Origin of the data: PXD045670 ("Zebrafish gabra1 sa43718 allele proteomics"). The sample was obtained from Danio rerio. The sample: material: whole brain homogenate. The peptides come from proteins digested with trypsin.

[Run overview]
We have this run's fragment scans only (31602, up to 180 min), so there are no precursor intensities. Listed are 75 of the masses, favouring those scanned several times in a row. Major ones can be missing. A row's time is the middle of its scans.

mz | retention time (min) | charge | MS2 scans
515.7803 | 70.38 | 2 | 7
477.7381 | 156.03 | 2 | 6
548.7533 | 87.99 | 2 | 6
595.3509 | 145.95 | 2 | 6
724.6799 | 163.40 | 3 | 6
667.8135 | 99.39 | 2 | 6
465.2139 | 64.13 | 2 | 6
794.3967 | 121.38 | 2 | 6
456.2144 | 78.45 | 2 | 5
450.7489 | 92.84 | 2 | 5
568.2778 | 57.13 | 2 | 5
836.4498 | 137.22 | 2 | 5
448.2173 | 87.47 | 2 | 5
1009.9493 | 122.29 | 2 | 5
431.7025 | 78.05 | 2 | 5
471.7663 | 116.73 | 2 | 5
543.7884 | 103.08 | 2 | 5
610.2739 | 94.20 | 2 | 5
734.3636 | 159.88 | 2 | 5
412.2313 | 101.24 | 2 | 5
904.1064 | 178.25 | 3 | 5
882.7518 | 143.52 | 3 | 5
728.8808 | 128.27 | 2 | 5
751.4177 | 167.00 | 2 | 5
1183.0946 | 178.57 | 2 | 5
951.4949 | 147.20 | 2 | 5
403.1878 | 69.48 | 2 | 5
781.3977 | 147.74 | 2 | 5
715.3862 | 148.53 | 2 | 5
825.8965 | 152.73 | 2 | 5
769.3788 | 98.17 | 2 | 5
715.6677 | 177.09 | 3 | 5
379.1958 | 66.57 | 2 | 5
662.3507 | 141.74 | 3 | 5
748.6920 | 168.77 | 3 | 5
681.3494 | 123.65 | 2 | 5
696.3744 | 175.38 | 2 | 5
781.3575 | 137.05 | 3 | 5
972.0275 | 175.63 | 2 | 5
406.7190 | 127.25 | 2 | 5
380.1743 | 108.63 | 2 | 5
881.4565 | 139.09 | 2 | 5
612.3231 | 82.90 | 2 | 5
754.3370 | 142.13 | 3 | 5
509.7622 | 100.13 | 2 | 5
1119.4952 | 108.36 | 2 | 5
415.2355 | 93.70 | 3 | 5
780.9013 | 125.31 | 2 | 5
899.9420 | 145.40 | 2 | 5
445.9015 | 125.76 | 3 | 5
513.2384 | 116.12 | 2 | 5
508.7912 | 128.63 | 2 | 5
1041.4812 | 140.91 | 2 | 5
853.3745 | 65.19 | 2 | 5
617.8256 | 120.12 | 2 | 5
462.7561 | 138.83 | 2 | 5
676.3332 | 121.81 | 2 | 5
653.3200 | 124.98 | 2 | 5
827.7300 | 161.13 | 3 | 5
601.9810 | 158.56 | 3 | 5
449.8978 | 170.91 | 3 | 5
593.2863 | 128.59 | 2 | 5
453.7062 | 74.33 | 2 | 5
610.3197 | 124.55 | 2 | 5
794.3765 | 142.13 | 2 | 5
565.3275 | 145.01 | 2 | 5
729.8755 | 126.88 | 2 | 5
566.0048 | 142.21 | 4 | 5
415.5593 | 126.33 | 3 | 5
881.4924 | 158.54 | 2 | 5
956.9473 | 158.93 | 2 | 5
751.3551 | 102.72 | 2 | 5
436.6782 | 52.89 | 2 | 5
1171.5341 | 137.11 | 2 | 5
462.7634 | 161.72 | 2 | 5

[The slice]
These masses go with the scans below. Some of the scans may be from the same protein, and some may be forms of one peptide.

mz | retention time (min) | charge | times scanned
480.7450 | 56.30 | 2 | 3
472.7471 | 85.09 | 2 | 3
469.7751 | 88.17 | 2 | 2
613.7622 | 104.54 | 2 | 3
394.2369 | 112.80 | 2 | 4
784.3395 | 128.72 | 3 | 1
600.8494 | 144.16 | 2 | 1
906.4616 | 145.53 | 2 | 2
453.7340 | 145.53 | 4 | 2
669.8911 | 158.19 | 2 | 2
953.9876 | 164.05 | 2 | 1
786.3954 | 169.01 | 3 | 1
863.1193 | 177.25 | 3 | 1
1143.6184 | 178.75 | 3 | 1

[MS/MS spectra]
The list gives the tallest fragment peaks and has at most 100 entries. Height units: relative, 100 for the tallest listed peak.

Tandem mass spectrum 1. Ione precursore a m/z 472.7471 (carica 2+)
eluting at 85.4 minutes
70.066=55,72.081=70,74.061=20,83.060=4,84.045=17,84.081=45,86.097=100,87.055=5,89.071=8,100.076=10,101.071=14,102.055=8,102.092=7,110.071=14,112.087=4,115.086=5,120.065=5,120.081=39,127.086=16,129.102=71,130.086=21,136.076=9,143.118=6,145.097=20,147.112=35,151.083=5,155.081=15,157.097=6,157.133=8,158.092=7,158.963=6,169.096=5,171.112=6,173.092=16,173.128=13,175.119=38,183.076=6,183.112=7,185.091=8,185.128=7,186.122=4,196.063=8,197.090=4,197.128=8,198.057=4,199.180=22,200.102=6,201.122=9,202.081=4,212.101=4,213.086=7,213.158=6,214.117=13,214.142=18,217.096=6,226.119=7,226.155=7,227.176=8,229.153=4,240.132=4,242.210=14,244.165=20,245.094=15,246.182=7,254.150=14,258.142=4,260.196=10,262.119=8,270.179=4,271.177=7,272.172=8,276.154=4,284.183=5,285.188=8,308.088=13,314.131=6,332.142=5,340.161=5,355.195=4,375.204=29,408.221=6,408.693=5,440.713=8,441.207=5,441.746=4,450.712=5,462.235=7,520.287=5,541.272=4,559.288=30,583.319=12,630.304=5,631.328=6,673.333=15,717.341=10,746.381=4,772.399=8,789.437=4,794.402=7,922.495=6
Ranking:
#1 ATVNPSPMK (confident)
Source protein: Nuclear casein kinase and cyclin-dependent kinase substrate 1 (nucks1a, Q66I37)
Identified fragments: 147.112: y1 +K, 375.204: y3 +PM, 462.235: y4 +S, 559.288: y5 +P, 673.333: y6 +N, 772.399: y7 +V, 173.092: b2 +AT, 129.102: y1-H2O, 130.086: y1-NH3, 541.272: y5-H2O, 155.081: b2-H2O, 254.150: b3-H2O, 145.097: a2, 244.165: a3, 70.066: imm. P, 72.081: imm. V, 74.061: imm. T, 84.081: imm. K-NH3, 87.055: imm. N

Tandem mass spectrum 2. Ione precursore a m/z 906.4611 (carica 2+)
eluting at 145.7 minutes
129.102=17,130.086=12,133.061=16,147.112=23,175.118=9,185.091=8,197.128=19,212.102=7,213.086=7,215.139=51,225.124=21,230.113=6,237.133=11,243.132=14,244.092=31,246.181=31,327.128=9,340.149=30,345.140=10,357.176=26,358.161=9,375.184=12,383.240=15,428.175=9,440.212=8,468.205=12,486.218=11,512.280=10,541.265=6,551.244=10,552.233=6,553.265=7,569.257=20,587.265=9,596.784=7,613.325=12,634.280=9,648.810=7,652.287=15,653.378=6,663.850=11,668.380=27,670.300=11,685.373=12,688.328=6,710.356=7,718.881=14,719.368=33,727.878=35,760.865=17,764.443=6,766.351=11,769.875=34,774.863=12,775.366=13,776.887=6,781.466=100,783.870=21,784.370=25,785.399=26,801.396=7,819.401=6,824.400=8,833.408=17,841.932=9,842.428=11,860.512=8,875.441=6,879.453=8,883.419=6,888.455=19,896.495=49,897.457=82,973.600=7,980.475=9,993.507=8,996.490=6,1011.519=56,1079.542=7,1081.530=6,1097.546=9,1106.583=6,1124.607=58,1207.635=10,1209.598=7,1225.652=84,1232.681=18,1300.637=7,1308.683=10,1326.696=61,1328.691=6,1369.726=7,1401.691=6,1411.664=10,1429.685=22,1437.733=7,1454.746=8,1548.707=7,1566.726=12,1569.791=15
Ranking:
#1 ELDQTTLDDIREHVK (confident)
Source protein: 26S proteasome non-ATPase regulatory subunit 3 (psmd3, Q6NYV1)
Identified fragments: 147.112: y1 +K, 246.181: y2 +V, 383.240: y3 +H, 512.280: y4 +E, 668.380: y5 +R, 781.466: y6 +I, 896.495: y7 +D, 1011.519: y8 +D, 1124.607: y9 +L, 1225.652: y10 +T, 613.325: y10 2+, 1326.696: y11 +T, 663.850: y11 2+, 1454.746: y12 +Q, 727.878: y12 2+, 1569.791: y13 +D, 785.399: y13 2+, 841.932: y14 2+ +L, 243.132: b2 +EL, 358.161: b3 +D, 486.218: b4 +Q, 587.265: b5 +T, 801.396: b7 +TL, 1300.637: b11, 1429.685: b12 +E, 1566.726: b13 +H, 783.870: b13 2+, 833.408: b14 2+ +V, 129.102: y1-H2O, 130.086: y1-NH3, 764.443: y6-NH3, 879.453: y7-NH3, 993.507: y8-H2O, 1106.583: y9-H2O, 1207.635: y10-H2O, 1308.683: y11-H2O, 1437.733: y12-NH3, 718.881: y12-H2O 2+, 719.368: y12-NH3 2+, 776.887: y13-NH3 2+, 225.124: b2-H2O, 340.149: b3-H2O, 468.205: b4-H2O, 569.257: b5-H2O, 670.300: b6-H2O, 784.370: b7-NH3, 1411.664: b12-H2O, 1548.707: b13-H2O, 774.863: b13-H2O 2+, 775.366: b13-NH3 2+, 824.400: b14-H2O 2+, 215.139: a2, 1401.691: a12, 897.457: precursor-H2O 2+, 212.102: int QT-H2O, 230.113: int QT, 237.133: int HV, 244.092: int DQ, 327.128: int DQT-H2O, 345.140: int DQT, 357.176: int LDQ, 842.428: y14 2+ isotope

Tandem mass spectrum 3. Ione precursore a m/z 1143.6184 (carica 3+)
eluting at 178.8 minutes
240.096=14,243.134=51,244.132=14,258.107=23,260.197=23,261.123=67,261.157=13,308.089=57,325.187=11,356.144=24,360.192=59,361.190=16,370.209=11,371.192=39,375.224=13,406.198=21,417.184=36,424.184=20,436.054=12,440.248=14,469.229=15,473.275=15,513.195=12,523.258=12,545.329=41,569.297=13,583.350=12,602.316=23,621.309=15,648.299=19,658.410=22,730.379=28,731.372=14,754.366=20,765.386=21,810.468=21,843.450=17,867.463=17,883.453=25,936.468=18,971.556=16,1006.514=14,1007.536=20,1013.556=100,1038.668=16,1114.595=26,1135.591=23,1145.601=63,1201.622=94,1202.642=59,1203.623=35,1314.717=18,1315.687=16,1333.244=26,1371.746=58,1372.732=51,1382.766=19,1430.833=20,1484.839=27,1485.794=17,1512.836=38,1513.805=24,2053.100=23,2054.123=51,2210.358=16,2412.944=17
Ranking:
#1 EIYPYVIQELKPTLQELGISTPEELGIDKI (confident)
Source protein: Cytochrome c oxidase subunit 5A, mitochondrial (cox5ab, A0A0R4IVC8)
Identified fragments: 260.197: y2 +KI, 375.224: y3 +D, 545.329: y5 +GI, 658.410: y6 +L, 1013.556: y9 +PEE, 1114.595: y10 +T, 1201.622: y11 +S, 1314.717: y12 +I, 1371.746: y13 +G, 1484.839: y14 +L, 2053.100: y19, 243.134: b2 +EI, 406.198: b3 +Y, 765.386: b6 +PYV, 1006.514: b8 +IQ, 648.299: b5-H2O, 356.144: int PEE, 360.192: int PYV, 371.192: int IQE, 424.184: int YPY, 440.248: int PTLQ, 469.229: int PEEL, 473.275: int PYVI, 523.258: int YPYV, 569.297: int PTLQE, 730.379: int PYVIQE

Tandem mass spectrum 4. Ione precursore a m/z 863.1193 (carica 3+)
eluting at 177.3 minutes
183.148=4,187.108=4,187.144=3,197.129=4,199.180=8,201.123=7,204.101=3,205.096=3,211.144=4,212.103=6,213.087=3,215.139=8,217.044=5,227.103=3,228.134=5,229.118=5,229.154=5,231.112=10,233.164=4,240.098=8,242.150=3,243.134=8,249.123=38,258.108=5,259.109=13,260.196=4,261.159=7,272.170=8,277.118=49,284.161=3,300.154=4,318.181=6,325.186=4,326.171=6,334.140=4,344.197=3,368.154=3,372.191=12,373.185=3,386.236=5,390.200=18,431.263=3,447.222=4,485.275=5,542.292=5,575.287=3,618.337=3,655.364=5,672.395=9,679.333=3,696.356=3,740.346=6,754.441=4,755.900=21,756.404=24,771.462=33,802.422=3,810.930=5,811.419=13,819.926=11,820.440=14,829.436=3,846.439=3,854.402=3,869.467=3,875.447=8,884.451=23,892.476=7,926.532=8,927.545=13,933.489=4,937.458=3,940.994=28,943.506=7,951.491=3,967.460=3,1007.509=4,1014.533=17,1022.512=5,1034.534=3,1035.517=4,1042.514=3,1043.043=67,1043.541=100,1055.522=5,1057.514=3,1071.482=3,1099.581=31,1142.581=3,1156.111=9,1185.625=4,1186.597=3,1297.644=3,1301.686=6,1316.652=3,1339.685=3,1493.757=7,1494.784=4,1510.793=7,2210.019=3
Ranking:
#1 EFLLGFLEQPVEIEGDVPFRPR (probable)
Source protein: 26S proteasome non-ATPase regulatory subunit 3 (psmd3, Q6NYV1)
Identified fragments: 272.170: y2 +PR, 672.395: y5 +PFR, 771.462: y6 +V, 386.236: y6 2+, 943.506: y8 +GD, 1185.625: y10 +IE, 1510.793: y13 +PVE, 755.900: y13 2+, 819.926: y14 2+ +Q, 884.451: y15 2+ +E, 940.994: y16 2+ +L, 1014.533: y17 2+ +F, 1043.043: y18 2+ +G, 1099.581: y19 2+ +L, 1156.111: y20 2+ +L, 277.118: b2 +EF, 390.200: b3 +L, 655.364: y5-NH3, 754.441: y6-NH3, 869.467: y7-NH3, 1055.522: y9-NH3, 1297.644: y11-NH3, 1493.757: y13-NH3, 810.930: y14-H2O 2+, 811.419: y14-NH3 2+, 875.447: y15-H2O 2+, 1034.534: y18-NH3 2+, 259.109: b2-H2O, 372.191: b3-H2O, 485.275: b4-H2O, 542.292: b5-H2O, 249.123: a2, 197.129: int PV, 201.123: int VE-CO, 205.096: int GF, 215.139: int LE-CO, 229.118: int VE, 233.164: int FL-CO, 240.098: int EQ-H2O, 243.134: int LE, 258.108: int EQ, 261.159: int FL, 300.154: int IEG, 318.181: int LGF, 325.186: int QPV, 326.171: int PVE, 344.197: int VPF, 431.263: int FLLG, 447.222: int GFLE, 756.404: y13 2+ isotope, 1043.541: y18 2+ isotope

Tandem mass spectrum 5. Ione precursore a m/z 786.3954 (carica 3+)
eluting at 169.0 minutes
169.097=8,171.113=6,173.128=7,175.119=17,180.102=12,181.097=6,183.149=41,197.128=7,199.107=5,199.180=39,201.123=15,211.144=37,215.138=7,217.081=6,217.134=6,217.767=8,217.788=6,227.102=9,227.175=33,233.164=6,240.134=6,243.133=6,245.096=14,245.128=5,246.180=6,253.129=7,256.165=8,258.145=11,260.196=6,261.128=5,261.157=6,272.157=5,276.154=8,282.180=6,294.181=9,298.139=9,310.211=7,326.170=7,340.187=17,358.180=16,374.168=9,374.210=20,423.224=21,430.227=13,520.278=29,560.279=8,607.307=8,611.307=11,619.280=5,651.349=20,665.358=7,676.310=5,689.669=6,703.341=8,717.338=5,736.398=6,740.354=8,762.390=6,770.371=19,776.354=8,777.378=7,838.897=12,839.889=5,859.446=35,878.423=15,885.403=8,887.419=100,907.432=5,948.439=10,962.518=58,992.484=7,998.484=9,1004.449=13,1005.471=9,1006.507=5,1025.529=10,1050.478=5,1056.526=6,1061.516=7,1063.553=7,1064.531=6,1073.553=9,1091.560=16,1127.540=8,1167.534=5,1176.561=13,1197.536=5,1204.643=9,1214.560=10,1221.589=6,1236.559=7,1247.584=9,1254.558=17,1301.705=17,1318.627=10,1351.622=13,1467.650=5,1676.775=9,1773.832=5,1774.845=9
Ranking:
#1 IIM[Oxidation]PLPPIDHSEIDYSPFEK (confident)
Source protein: ATP-dependent RNA helicase DDX42 (ddx42, F1QSB8)
Identified fragments: 276.154: y2 +EK, 423.224: y3 +F, 520.278: y4 +P, 607.307: y5 +S, 770.371: y6 +Y, 885.403: y7 +D, 998.484: y8 +I, 1127.540: y9 +E, 1214.560: y10 +S, 1351.622: y11 +H, 676.310: y11 2+, 1676.775: y14 +PID, 838.897: y14 2+, 1773.832: y15 +P, 887.419: y15 2+, 992.484: y17 2+ +PL, 227.175: b2 +II, 374.210: b3 +M[Oxidation], 258.145: y2-H2O, 1197.536: y10-NH3, 878.423: y15-H2O 2+, 310.211: b3-CH4SO, 199.180: a2, 326.170: int PID, 358.180: int IM[Oxidation]P, 374.168: int PFE, 560.279: int PPIDH, 1774.845: y15 isotope

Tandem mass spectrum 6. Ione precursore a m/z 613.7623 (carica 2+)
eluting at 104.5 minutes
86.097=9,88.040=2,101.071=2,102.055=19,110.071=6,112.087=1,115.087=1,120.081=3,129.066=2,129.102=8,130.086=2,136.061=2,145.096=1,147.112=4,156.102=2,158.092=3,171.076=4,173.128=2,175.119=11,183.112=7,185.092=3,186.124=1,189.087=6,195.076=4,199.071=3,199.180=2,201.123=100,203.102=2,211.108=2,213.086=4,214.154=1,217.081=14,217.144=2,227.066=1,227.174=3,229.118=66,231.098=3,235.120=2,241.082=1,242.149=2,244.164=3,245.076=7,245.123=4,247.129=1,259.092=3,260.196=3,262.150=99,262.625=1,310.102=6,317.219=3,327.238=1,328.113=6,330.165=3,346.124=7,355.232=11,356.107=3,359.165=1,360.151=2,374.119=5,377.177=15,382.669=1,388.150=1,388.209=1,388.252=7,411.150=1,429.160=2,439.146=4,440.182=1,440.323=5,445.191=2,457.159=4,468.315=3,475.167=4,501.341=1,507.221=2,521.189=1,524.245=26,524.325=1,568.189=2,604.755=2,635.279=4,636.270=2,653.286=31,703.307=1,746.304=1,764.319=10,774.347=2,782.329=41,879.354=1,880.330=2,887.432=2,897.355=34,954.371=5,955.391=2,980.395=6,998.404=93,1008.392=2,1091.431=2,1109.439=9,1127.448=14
Ranking:
#1 VETDEEFDSR (confident)
Source protein: Cytochrome c oxidase subunit 5A, mitochondrial (cox5ab, A0A0R4IVC8)
Identified fragments: 175.119: y1 +R, 262.150: y2 +S, 377.177: y3 +D, 524.245: y4 +F, 653.286: y5 +E, 782.329: y6 +E, 897.355: y7 +D, 998.404: y8 +T, 1127.448: y9 +E, 229.118: b2 +VE, 330.165: b3 +T, 445.191: b4 +D, 158.092: y1-NH3, 245.123: y2-NH3, 359.165: y3-H2O, 360.151: y3-NH3, 507.221: y4-NH3, 635.279: y5-H2O, 764.319: y6-H2O, 879.354: y7-H2O, 880.330: y7-NH3, 980.395: y8-H2O, 1109.439: y9-H2O, 211.108: b2-H2O, 201.123: a2, 604.755: precursor-H2O 2+, 189.087: int TD-CO, 199.071: int TD-H2O, 203.102: int ET-CO, 213.086: int ET-H2O, 217.081: int TD, 227.066: int DE-H2O, 231.098: int ET, 241.082: int EE-H2O, 245.076: int DE, 259.092: int EE, 328.113: int ETD-H2O, 346.124: int ETD, 356.107: int DEE-H2O, 374.119: int DEE, 475.167: int ETDE, 521.189: int DEEF, 88.040: imm. D, 102.055: imm. E, 112.087: imm. R-NH3, 120.081: imm. F

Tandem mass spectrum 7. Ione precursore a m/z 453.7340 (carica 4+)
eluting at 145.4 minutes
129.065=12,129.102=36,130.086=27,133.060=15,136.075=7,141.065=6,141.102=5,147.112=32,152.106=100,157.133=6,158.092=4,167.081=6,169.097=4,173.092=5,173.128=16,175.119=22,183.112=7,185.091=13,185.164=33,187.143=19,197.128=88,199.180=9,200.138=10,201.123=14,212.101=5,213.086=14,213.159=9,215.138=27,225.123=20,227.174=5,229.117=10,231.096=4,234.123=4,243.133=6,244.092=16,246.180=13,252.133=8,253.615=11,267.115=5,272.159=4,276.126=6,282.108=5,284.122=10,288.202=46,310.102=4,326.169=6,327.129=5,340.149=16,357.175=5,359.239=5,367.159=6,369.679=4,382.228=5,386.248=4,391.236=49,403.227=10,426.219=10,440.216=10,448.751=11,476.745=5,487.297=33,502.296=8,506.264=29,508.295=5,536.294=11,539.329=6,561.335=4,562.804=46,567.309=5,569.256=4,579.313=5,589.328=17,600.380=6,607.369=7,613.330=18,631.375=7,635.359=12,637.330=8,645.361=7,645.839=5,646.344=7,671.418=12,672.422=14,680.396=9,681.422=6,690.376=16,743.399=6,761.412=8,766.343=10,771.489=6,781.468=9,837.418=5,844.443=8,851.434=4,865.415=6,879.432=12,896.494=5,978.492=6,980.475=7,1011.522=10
Same neutral mass as scan 2, at another charge and at about the same time. Recurring here: scan 2's b2, y1, y2, y6, y7, y8 and y10 2+.
Ranking:
#1 ELDQTTLDDIREHVK (confident)
Source protein: 26S proteasome non-ATPase regulatory subunit 3 (psmd3, Q6NYV1)
Identified fragments: 147.112: y1 +K, 246.180: y2 +V, 781.468: y6, 391.236: y6 2+, 896.494: y7 +D, 448.751: y7 2+, 1011.522: y8 +D, 506.264: y8 2+, 562.804: y9 2+ +L, 613.330: y10 2+ +T, 243.133: b2 +EL, 129.102: y1-H2O, 130.086: y1-NH3, 382.228: y6-H2O 2+, 225.123: b2-H2O, 340.149: b3-H2O, 569.256: b5-H2O, 215.138: a2, 357.175: int LDQ, 536.294: int IREH
Likely also present: VIDPATATSVDLR (3+), giving 175.119: y1, 213.159: b2, 288.202: y2, 403.227: y3, 502.296: y4, 589.328: y5, 690.376: y6, 761.412: y7

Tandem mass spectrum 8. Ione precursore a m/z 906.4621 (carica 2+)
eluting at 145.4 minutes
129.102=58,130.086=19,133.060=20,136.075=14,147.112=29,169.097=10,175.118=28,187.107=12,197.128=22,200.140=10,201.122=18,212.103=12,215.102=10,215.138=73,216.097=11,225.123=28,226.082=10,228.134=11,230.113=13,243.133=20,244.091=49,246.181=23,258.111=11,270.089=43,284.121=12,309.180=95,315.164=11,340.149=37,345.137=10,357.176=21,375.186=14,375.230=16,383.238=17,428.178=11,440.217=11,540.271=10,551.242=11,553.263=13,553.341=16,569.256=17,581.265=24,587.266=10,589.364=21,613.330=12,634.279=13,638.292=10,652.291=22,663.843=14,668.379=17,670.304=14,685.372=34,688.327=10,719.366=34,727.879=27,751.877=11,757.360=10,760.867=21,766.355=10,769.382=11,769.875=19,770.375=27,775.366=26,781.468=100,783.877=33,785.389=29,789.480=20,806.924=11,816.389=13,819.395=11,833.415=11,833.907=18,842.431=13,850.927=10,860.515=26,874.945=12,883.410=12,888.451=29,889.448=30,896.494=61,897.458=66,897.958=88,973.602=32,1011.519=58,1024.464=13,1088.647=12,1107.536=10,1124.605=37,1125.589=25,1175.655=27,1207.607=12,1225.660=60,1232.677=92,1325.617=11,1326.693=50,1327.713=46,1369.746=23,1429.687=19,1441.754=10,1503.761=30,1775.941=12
The same precursor as scan 2 and at about the same time. Shared peaks include that scan's y8, y9, y10, y10 2+, y11, y11 2+, y12 2+ and y13 2+.
Ranking:
#1 ELDQTTLDDIREHVK (confident)
Source protein: 26S proteasome non-ATPase regulatory subunit 3 (psmd3, Q6NYV1)
Identified fragments: 147.112: y1 +K, 246.181: y2 +V, 383.238: y3 +H, 668.379: y5 +RE, 781.468: y6 +I, 896.494: y7 +D, 1011.519: y8 +D, 1124.605: y9 +L, 1225.660: y10 +T, 613.330: y10 2+, 1326.693: y11 +T, 663.843: y11 2+, 727.879: y12 2+ +Q, 785.389: y13 2+ +D, 243.133: b2 +EL, 587.266: b5 +DQT, 688.327: b6 +T, 1429.687: b12, 783.877: b13 2+ +H, 833.415: b14 2+ +V, 129.102: y1-H2O, 130.086: y1-NH3, 719.366: y12-NH3 2+, 225.123: b2-H2O, 340.149: b3-H2O, 569.256: b5-H2O, 670.304: b6-H2O, 775.366: b13-NH3 2+, 215.138: a2, 897.458: precursor-H2O 2+, 897.958: precursor-NH3 2+, 212.103: int QT-H2O, 216.097: int DQ-CO, 230.113: int QT, 244.091: int DQ, 357.176: int LDQ

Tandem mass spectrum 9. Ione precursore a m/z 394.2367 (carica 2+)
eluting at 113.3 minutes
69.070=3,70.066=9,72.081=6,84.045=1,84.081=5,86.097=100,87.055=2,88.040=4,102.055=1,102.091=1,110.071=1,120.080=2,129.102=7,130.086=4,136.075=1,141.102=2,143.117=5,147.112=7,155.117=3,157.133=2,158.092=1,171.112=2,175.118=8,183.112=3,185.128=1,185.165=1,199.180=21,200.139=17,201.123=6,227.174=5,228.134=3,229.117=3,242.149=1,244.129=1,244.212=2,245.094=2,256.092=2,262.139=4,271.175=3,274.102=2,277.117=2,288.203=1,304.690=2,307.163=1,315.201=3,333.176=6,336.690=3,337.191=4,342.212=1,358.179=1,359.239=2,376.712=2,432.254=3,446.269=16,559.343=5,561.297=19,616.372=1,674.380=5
Ranking:
#1 ILDSALR (confident)
Source protein: Cytochrome c oxidase subunit 5A, mitochondrial (cox5ab, A0A0R4IVC8)
Identified fragments: 175.118: y1 +R, 288.203: y2 +L, 359.239: y3 +A, 446.269: y4 +S, 561.297: y5 +D, 674.380: y6 +L, 227.174: b2 +IL, 158.092: y1-NH3, 271.175: y2-NH3, 342.212: y3-NH3, 199.180: a2, 157.133: int AL-CO, 185.128: int AL, 201.123: int LD-CO, 229.117: int LD, 256.092: int DSA-H2O, 274.102: int DSA, 86.097: imm. L/I, 88.040: imm. D

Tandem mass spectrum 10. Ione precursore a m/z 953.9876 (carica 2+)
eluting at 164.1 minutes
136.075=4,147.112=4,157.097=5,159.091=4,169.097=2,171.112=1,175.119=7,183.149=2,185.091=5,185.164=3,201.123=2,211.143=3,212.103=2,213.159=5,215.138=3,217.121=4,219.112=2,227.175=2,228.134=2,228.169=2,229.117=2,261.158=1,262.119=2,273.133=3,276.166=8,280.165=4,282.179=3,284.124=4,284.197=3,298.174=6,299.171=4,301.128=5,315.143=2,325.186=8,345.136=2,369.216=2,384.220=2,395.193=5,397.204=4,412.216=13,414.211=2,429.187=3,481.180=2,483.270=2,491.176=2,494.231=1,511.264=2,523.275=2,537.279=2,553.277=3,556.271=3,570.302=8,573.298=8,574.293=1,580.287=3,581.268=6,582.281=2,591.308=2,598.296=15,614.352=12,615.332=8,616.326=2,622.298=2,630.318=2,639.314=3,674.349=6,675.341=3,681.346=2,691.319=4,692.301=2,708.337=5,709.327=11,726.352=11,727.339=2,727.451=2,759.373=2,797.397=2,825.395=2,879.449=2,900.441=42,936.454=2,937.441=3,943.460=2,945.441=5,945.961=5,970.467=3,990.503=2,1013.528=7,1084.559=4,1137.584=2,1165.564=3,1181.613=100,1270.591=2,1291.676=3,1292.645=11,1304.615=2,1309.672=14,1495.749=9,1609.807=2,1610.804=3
Ranking:
#1 SPLNWQPALPETPAETR (confident)
Source protein: Signal peptidase complex subunit 1 (spcs1, Q499B2)
Identified fragments: 175.119: y1 +R, 276.166: y2 +T, 573.298: y5 +PAE, 674.349: y6 +T, 900.441: y8 +PE, 1013.528: y9 +L, 1084.559: y10 +A, 1181.613: y11 +P, 591.308: y11 2+, 1309.672: y12 +Q, 1495.749: y13 +W, 1609.807: y14 +N, 185.091: b2 +SP, 298.174: b3 +L, 412.216: b4 +N, 598.296: b5 +W, 726.352: b6 +Q, 556.271: y5-NH3, 1292.645: y12-NH3, 280.165: b3-H2O, 395.193: b4-NH3, 580.287: b5-H2O, 581.268: b5-NH3, 708.337: b6-H2O, 709.327: b6-NH3, 990.503: b9-NH3, 157.097: a2, 570.302: a5, 169.097: int PA, 183.149: int PL-CO, 211.143: int PL, 228.134: int LN, 273.133: int NW-CO, 282.179: int PAL, 301.128: int NW, 315.143: int WQ, 325.186: int PLN, 414.211: int LNW, 429.187: int NWQ, 511.264: int PLNW, 159.091: imm. W, 1610.804: y14 isotope

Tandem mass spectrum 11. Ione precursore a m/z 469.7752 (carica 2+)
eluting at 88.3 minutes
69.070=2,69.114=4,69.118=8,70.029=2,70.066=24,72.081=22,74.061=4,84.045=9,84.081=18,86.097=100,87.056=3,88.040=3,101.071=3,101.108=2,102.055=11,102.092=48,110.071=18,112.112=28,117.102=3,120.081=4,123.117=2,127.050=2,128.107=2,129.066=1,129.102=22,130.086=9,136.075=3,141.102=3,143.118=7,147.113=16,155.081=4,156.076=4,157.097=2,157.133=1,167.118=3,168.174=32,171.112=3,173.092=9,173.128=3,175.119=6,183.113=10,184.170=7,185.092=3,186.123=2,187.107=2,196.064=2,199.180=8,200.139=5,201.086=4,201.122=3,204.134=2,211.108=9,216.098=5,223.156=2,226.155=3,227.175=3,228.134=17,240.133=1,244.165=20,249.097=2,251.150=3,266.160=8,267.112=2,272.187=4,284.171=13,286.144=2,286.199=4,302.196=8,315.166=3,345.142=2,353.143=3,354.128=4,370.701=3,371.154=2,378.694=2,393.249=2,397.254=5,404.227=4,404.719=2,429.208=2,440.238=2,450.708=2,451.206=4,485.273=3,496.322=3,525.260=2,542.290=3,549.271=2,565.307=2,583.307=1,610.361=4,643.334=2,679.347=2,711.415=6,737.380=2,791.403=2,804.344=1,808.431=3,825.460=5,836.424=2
Ranking:
#1 LNTNVLHK (confident)
Source protein: 26S proteasome non-ATPase regulatory subunit 3 (psmd3, Q6NYV1)
Identified fragments: 147.113: y1 +K, 284.171: y2 +H, 397.254: y3 +L, 496.322: y4 +V, 610.361: y5 +N, 711.415: y6 +T, 825.460: y7 +N, 228.134: b2 +LN, 542.290: b5 +TNV, 129.102: y1-H2O, 130.086: y1-NH3, 266.160: y2-H2O, 808.431: y7-NH3, 404.227: y7-H2O 2+, 404.719: y7-NH3 2+, 211.108: b2-NH3, 525.260: b5-NH3, 200.139: a2, 315.166: int TNV, 429.208: int NTNV, 72.081: imm. V, 74.061: imm. T, 84.081: imm. K-NH3, 86.097: imm. L/I, 87.056: imm. N, 101.108: imm. K, 110.071: imm. H

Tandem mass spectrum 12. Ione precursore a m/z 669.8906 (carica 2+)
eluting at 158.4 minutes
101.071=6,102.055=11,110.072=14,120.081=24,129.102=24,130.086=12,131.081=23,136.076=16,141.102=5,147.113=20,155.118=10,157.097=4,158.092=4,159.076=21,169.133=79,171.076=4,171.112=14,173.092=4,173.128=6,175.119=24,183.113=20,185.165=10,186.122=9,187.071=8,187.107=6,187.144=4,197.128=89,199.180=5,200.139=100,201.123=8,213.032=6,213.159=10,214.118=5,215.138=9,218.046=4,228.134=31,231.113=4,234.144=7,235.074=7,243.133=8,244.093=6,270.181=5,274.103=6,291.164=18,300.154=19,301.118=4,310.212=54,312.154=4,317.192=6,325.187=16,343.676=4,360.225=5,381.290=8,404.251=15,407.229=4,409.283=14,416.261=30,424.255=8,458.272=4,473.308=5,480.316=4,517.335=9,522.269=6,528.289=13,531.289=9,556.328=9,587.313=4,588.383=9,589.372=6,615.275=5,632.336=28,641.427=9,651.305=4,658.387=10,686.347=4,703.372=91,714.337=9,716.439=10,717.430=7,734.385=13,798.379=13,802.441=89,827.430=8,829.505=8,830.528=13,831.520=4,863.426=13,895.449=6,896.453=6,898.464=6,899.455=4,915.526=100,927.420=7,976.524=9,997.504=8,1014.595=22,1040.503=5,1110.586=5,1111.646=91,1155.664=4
Ranking:
#1 NLPVLVATDVAAR (confident)
Source protein: ATP-dependent RNA helicase DDX42 (ddx42, F1QSB8)
Identified fragments: 175.119: y1 +R, 317.192: y3 +AA, 416.261: y4 +V, 531.289: y5 +D, 632.336: y6 +T, 703.372: y7 +A, 802.441: y8 +V, 915.526: y9 +L, 1014.595: y10 +V, 1111.646: y11 +P, 556.328: y11 2+, 228.134: b2 +NL, 325.187: b3 +P, 424.255: b4 +V, 158.092: y1-NH3, 686.347: y7-NH3, 343.676: y7-NH3 2+, 407.229: b4-NH3, 200.139: a2, 169.133: int PV-CO, 171.112: int VA, 173.092: int AT, 185.165: int VL-CO, 197.128: int PV, 213.159: int VL, 310.212: int LPV, 409.283: int PVLV, 480.316: int PVLVA

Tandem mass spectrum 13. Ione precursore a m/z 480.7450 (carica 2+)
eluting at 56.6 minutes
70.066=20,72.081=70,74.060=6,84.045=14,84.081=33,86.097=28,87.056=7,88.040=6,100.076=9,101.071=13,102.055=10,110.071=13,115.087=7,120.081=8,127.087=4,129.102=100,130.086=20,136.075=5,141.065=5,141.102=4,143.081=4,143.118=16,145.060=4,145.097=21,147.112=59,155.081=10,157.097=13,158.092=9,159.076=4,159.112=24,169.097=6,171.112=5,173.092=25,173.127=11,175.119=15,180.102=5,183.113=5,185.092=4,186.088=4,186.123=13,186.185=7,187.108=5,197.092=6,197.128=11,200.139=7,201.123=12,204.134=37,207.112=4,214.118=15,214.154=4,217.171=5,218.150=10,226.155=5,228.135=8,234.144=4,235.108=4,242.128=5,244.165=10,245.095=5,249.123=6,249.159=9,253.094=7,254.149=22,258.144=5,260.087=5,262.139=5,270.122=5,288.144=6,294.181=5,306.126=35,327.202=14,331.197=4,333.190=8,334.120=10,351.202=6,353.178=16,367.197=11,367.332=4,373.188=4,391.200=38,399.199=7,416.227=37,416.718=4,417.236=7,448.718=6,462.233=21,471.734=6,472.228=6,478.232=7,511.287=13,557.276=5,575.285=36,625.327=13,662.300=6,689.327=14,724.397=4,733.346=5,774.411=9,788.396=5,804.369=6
Against scan 1, this peptide measures about 16.00 Da heavier. Shared peaks include scan 1's b2 and y1. Moved by the same mass: scan 1's y3 to 391.200, y4 to 478.232, y5 to 575.285, y6 to 689.327, y7 to 788.396.
Ranking:
#1 ATVNPSPM[Oxidation]K (confident)
Source protein: Nuclear casein kinase and cyclin-dependent kinase substrate 1 (nucks1a, Q66I37)
Identified fragments: 147.112: y1 +K, 391.200: y3 +PM[Oxidation], 478.232: y4 +S, 575.285: y5 +P, 288.144: y5 2+, 689.327: y6 +N, 788.396: y7 +V, 173.092: b2 +AT, 129.102: y1-H2O, 130.086: y1-NH3, 327.202: y3-CH4SO, 373.188: y3-H2O, 511.287: y5-CH4SO, 557.276: y5-H2O, 625.327: y6-CH4SO, 724.397: y7-CH4SO, 155.081: b2-H2O, 254.149: b3-H2O, 145.097: a2, 244.165: a3, 471.734: precursor-H2O 2+, 472.228: precursor-NH3 2+, 70.066: imm. P, 72.081: imm. V, 74.060: imm. T, 84.081: imm. K-NH3, 87.056: imm. N

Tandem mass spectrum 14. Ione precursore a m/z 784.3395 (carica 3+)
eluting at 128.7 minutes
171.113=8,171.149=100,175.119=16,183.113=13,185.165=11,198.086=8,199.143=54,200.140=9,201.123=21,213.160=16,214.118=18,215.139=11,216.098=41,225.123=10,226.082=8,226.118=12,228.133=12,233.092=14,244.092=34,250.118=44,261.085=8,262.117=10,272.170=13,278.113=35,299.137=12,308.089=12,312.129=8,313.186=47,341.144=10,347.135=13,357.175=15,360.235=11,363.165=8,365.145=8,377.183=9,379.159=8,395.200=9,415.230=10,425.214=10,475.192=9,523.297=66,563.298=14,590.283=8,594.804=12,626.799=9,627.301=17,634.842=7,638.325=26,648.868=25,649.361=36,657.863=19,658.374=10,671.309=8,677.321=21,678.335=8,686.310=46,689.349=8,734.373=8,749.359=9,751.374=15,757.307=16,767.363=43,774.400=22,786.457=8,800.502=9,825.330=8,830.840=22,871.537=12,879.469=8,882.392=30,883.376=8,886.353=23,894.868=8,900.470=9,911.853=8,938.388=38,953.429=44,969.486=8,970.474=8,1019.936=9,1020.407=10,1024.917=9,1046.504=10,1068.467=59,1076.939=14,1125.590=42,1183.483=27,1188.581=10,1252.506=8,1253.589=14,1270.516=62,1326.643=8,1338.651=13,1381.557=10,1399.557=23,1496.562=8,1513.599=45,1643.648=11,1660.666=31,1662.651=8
Ranking:
#1 VVNYSQFNESDDADEDYGRK (confident)
Source protein: Nuclear casein kinase and cyclin-dependent kinase substrate 1 (nucks1a, Q66I37)
Identified fragments: 360.235: y3 +GRK, 523.297: y4 +Y, 638.325: y5 +D, 767.363: y6 +E, 882.392: y7 +D, 953.429: y8 +A, 1068.467: y9 +D, 1183.483: y10 +D, 1270.516: y11 +S, 1399.557: y12 +E, 1513.599: y13 +N, 757.307: y13 2+, 1660.666: y14 +F, 830.840: y14 2+, 894.868: y15 2+ +Q, 938.388: y16 2+ +S, 1076.939: y18 2+ +NY, 199.143: b2 +VV, 313.186: b3 +N, 749.359: y6-H2O, 1252.506: y11-H2O, 1496.562: y13-NH3, 1643.648: y14-NH3, 886.353: y15-NH3 2+, 1381.557: b12-NH3, 171.149: a2, 198.086: int SQ-H2O, 214.118: int VN, 216.098: int SQ, 226.082: int NE-H2O, 244.092: int NE, 250.118: int NY-CO, 262.117: int FN, 278.113: int NY, 347.135: int NYS-H2O, 363.165: int SQF, 365.145: int NYS, 377.183: int VNY, 379.159: int YSQ

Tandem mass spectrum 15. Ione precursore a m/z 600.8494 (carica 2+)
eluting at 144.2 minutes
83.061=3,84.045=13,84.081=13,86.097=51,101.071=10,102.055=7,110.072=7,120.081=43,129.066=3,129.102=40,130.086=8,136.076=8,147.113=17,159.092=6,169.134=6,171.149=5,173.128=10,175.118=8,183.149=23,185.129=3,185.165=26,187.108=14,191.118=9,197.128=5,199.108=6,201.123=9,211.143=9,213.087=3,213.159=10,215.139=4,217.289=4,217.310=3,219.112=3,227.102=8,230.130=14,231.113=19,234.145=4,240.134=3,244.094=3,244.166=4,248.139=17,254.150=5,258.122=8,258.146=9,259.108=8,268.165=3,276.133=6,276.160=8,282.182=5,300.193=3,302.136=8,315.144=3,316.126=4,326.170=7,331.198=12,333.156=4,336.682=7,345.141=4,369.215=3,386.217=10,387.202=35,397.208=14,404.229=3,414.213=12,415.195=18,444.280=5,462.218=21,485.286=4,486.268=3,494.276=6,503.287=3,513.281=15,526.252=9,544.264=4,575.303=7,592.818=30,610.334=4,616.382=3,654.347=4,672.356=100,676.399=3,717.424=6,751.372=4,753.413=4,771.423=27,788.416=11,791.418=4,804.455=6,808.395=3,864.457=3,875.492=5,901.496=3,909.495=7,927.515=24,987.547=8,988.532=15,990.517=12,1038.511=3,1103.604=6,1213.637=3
Ranking:
#1 VLSITQDLPSK (probable)
Source protein: Desmoglein-2.1 (dsg2.1, H2EQR6)
Identified fragments: 147.113: y1 +K, 234.145: y2 +S, 331.198: y3 +P, 444.280: y4 +L, 788.416: y7 +TQD, 901.496: y8 +I, 988.532: y9 +S, 213.159: b2 +VL, 300.193: b3 +S, 129.102: y1-H2O, 130.086: y1-NH3, 282.182: b3-H2O, 185.165: a2, 84.045: imm. Q-NH3, 84.081: imm. K-NH3, 86.097: imm. L/I, 101.071: imm. Q
Likely also present: QFGVVPIGEEK (2+), giving 276.133: b2, 333.156: b3, 462.218: y4, 575.303: y5, 672.356: y6, 771.423: y7, 927.515: y9

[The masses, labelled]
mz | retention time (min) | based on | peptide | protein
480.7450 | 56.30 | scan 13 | ATVNPSPM[Oxidation]K | nucks1a
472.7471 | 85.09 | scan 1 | ATVNPSPMK | nucks1a
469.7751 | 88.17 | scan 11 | LNTNVLHK | psmd3
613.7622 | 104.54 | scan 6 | VETDEEFDSR | cox5ab
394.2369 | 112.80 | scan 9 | ILDSALR | cox5ab
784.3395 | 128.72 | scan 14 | VVNYSQFNESDDADEDYGRK | nucks1a
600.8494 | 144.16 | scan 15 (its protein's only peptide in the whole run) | VLSITQDLPSK | dsg2.1 (rests on one peptide)
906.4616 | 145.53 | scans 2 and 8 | ELDQTTLDDIREHVK | psmd3
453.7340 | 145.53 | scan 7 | ELDQTTLDDIREHVK | psmd3
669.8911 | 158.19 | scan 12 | NLPVLVATDVAAR | ddx42
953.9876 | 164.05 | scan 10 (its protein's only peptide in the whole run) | SPLNWQPALPETPAETR | spcs1 (rests on one peptide)
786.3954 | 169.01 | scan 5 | IIM[Oxidation]PLPPIDHSEIDYSPFEK | ddx42
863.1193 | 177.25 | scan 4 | EFLLGFLEQPVEIEGDVPFRPR | psmd3
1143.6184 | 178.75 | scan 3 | EIYPYVIQELKPTLQELGISTPEELGIDKI | cox5ab

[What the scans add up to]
- Scans 1, 13 and 14: 2 peptides of Nuclear casein kinase and cyclin-dependent kinase substrate 1 (nucks1a, Q66I37). These scans cover residues 10-29 and 224-232 of its 305 residues.
- Scans 2, 4, 7, 8 and 11: 3 peptides of 26S proteasome non-ATPase regulatory subunit 3 (psmd3, Q6NYV1). These scans cover residues 35-49, 77-84 and 98-119 of its 503 residues.
- Scans 3, 6 and 9: 3 peptides of Cytochrome c oxidase subunit 5A, mitochondrial (cox5ab, A0A0R4IVC8). These scans cover residues 34-43, 76-82 and 109-138 of its 138 residues.
- Scans 5 and 12: 2 peptides of ATP-dependent RNA helicase DDX42 (ddx42, F1QSB8). These scans cover residues 198-217 and 550-562 of its 908 residues.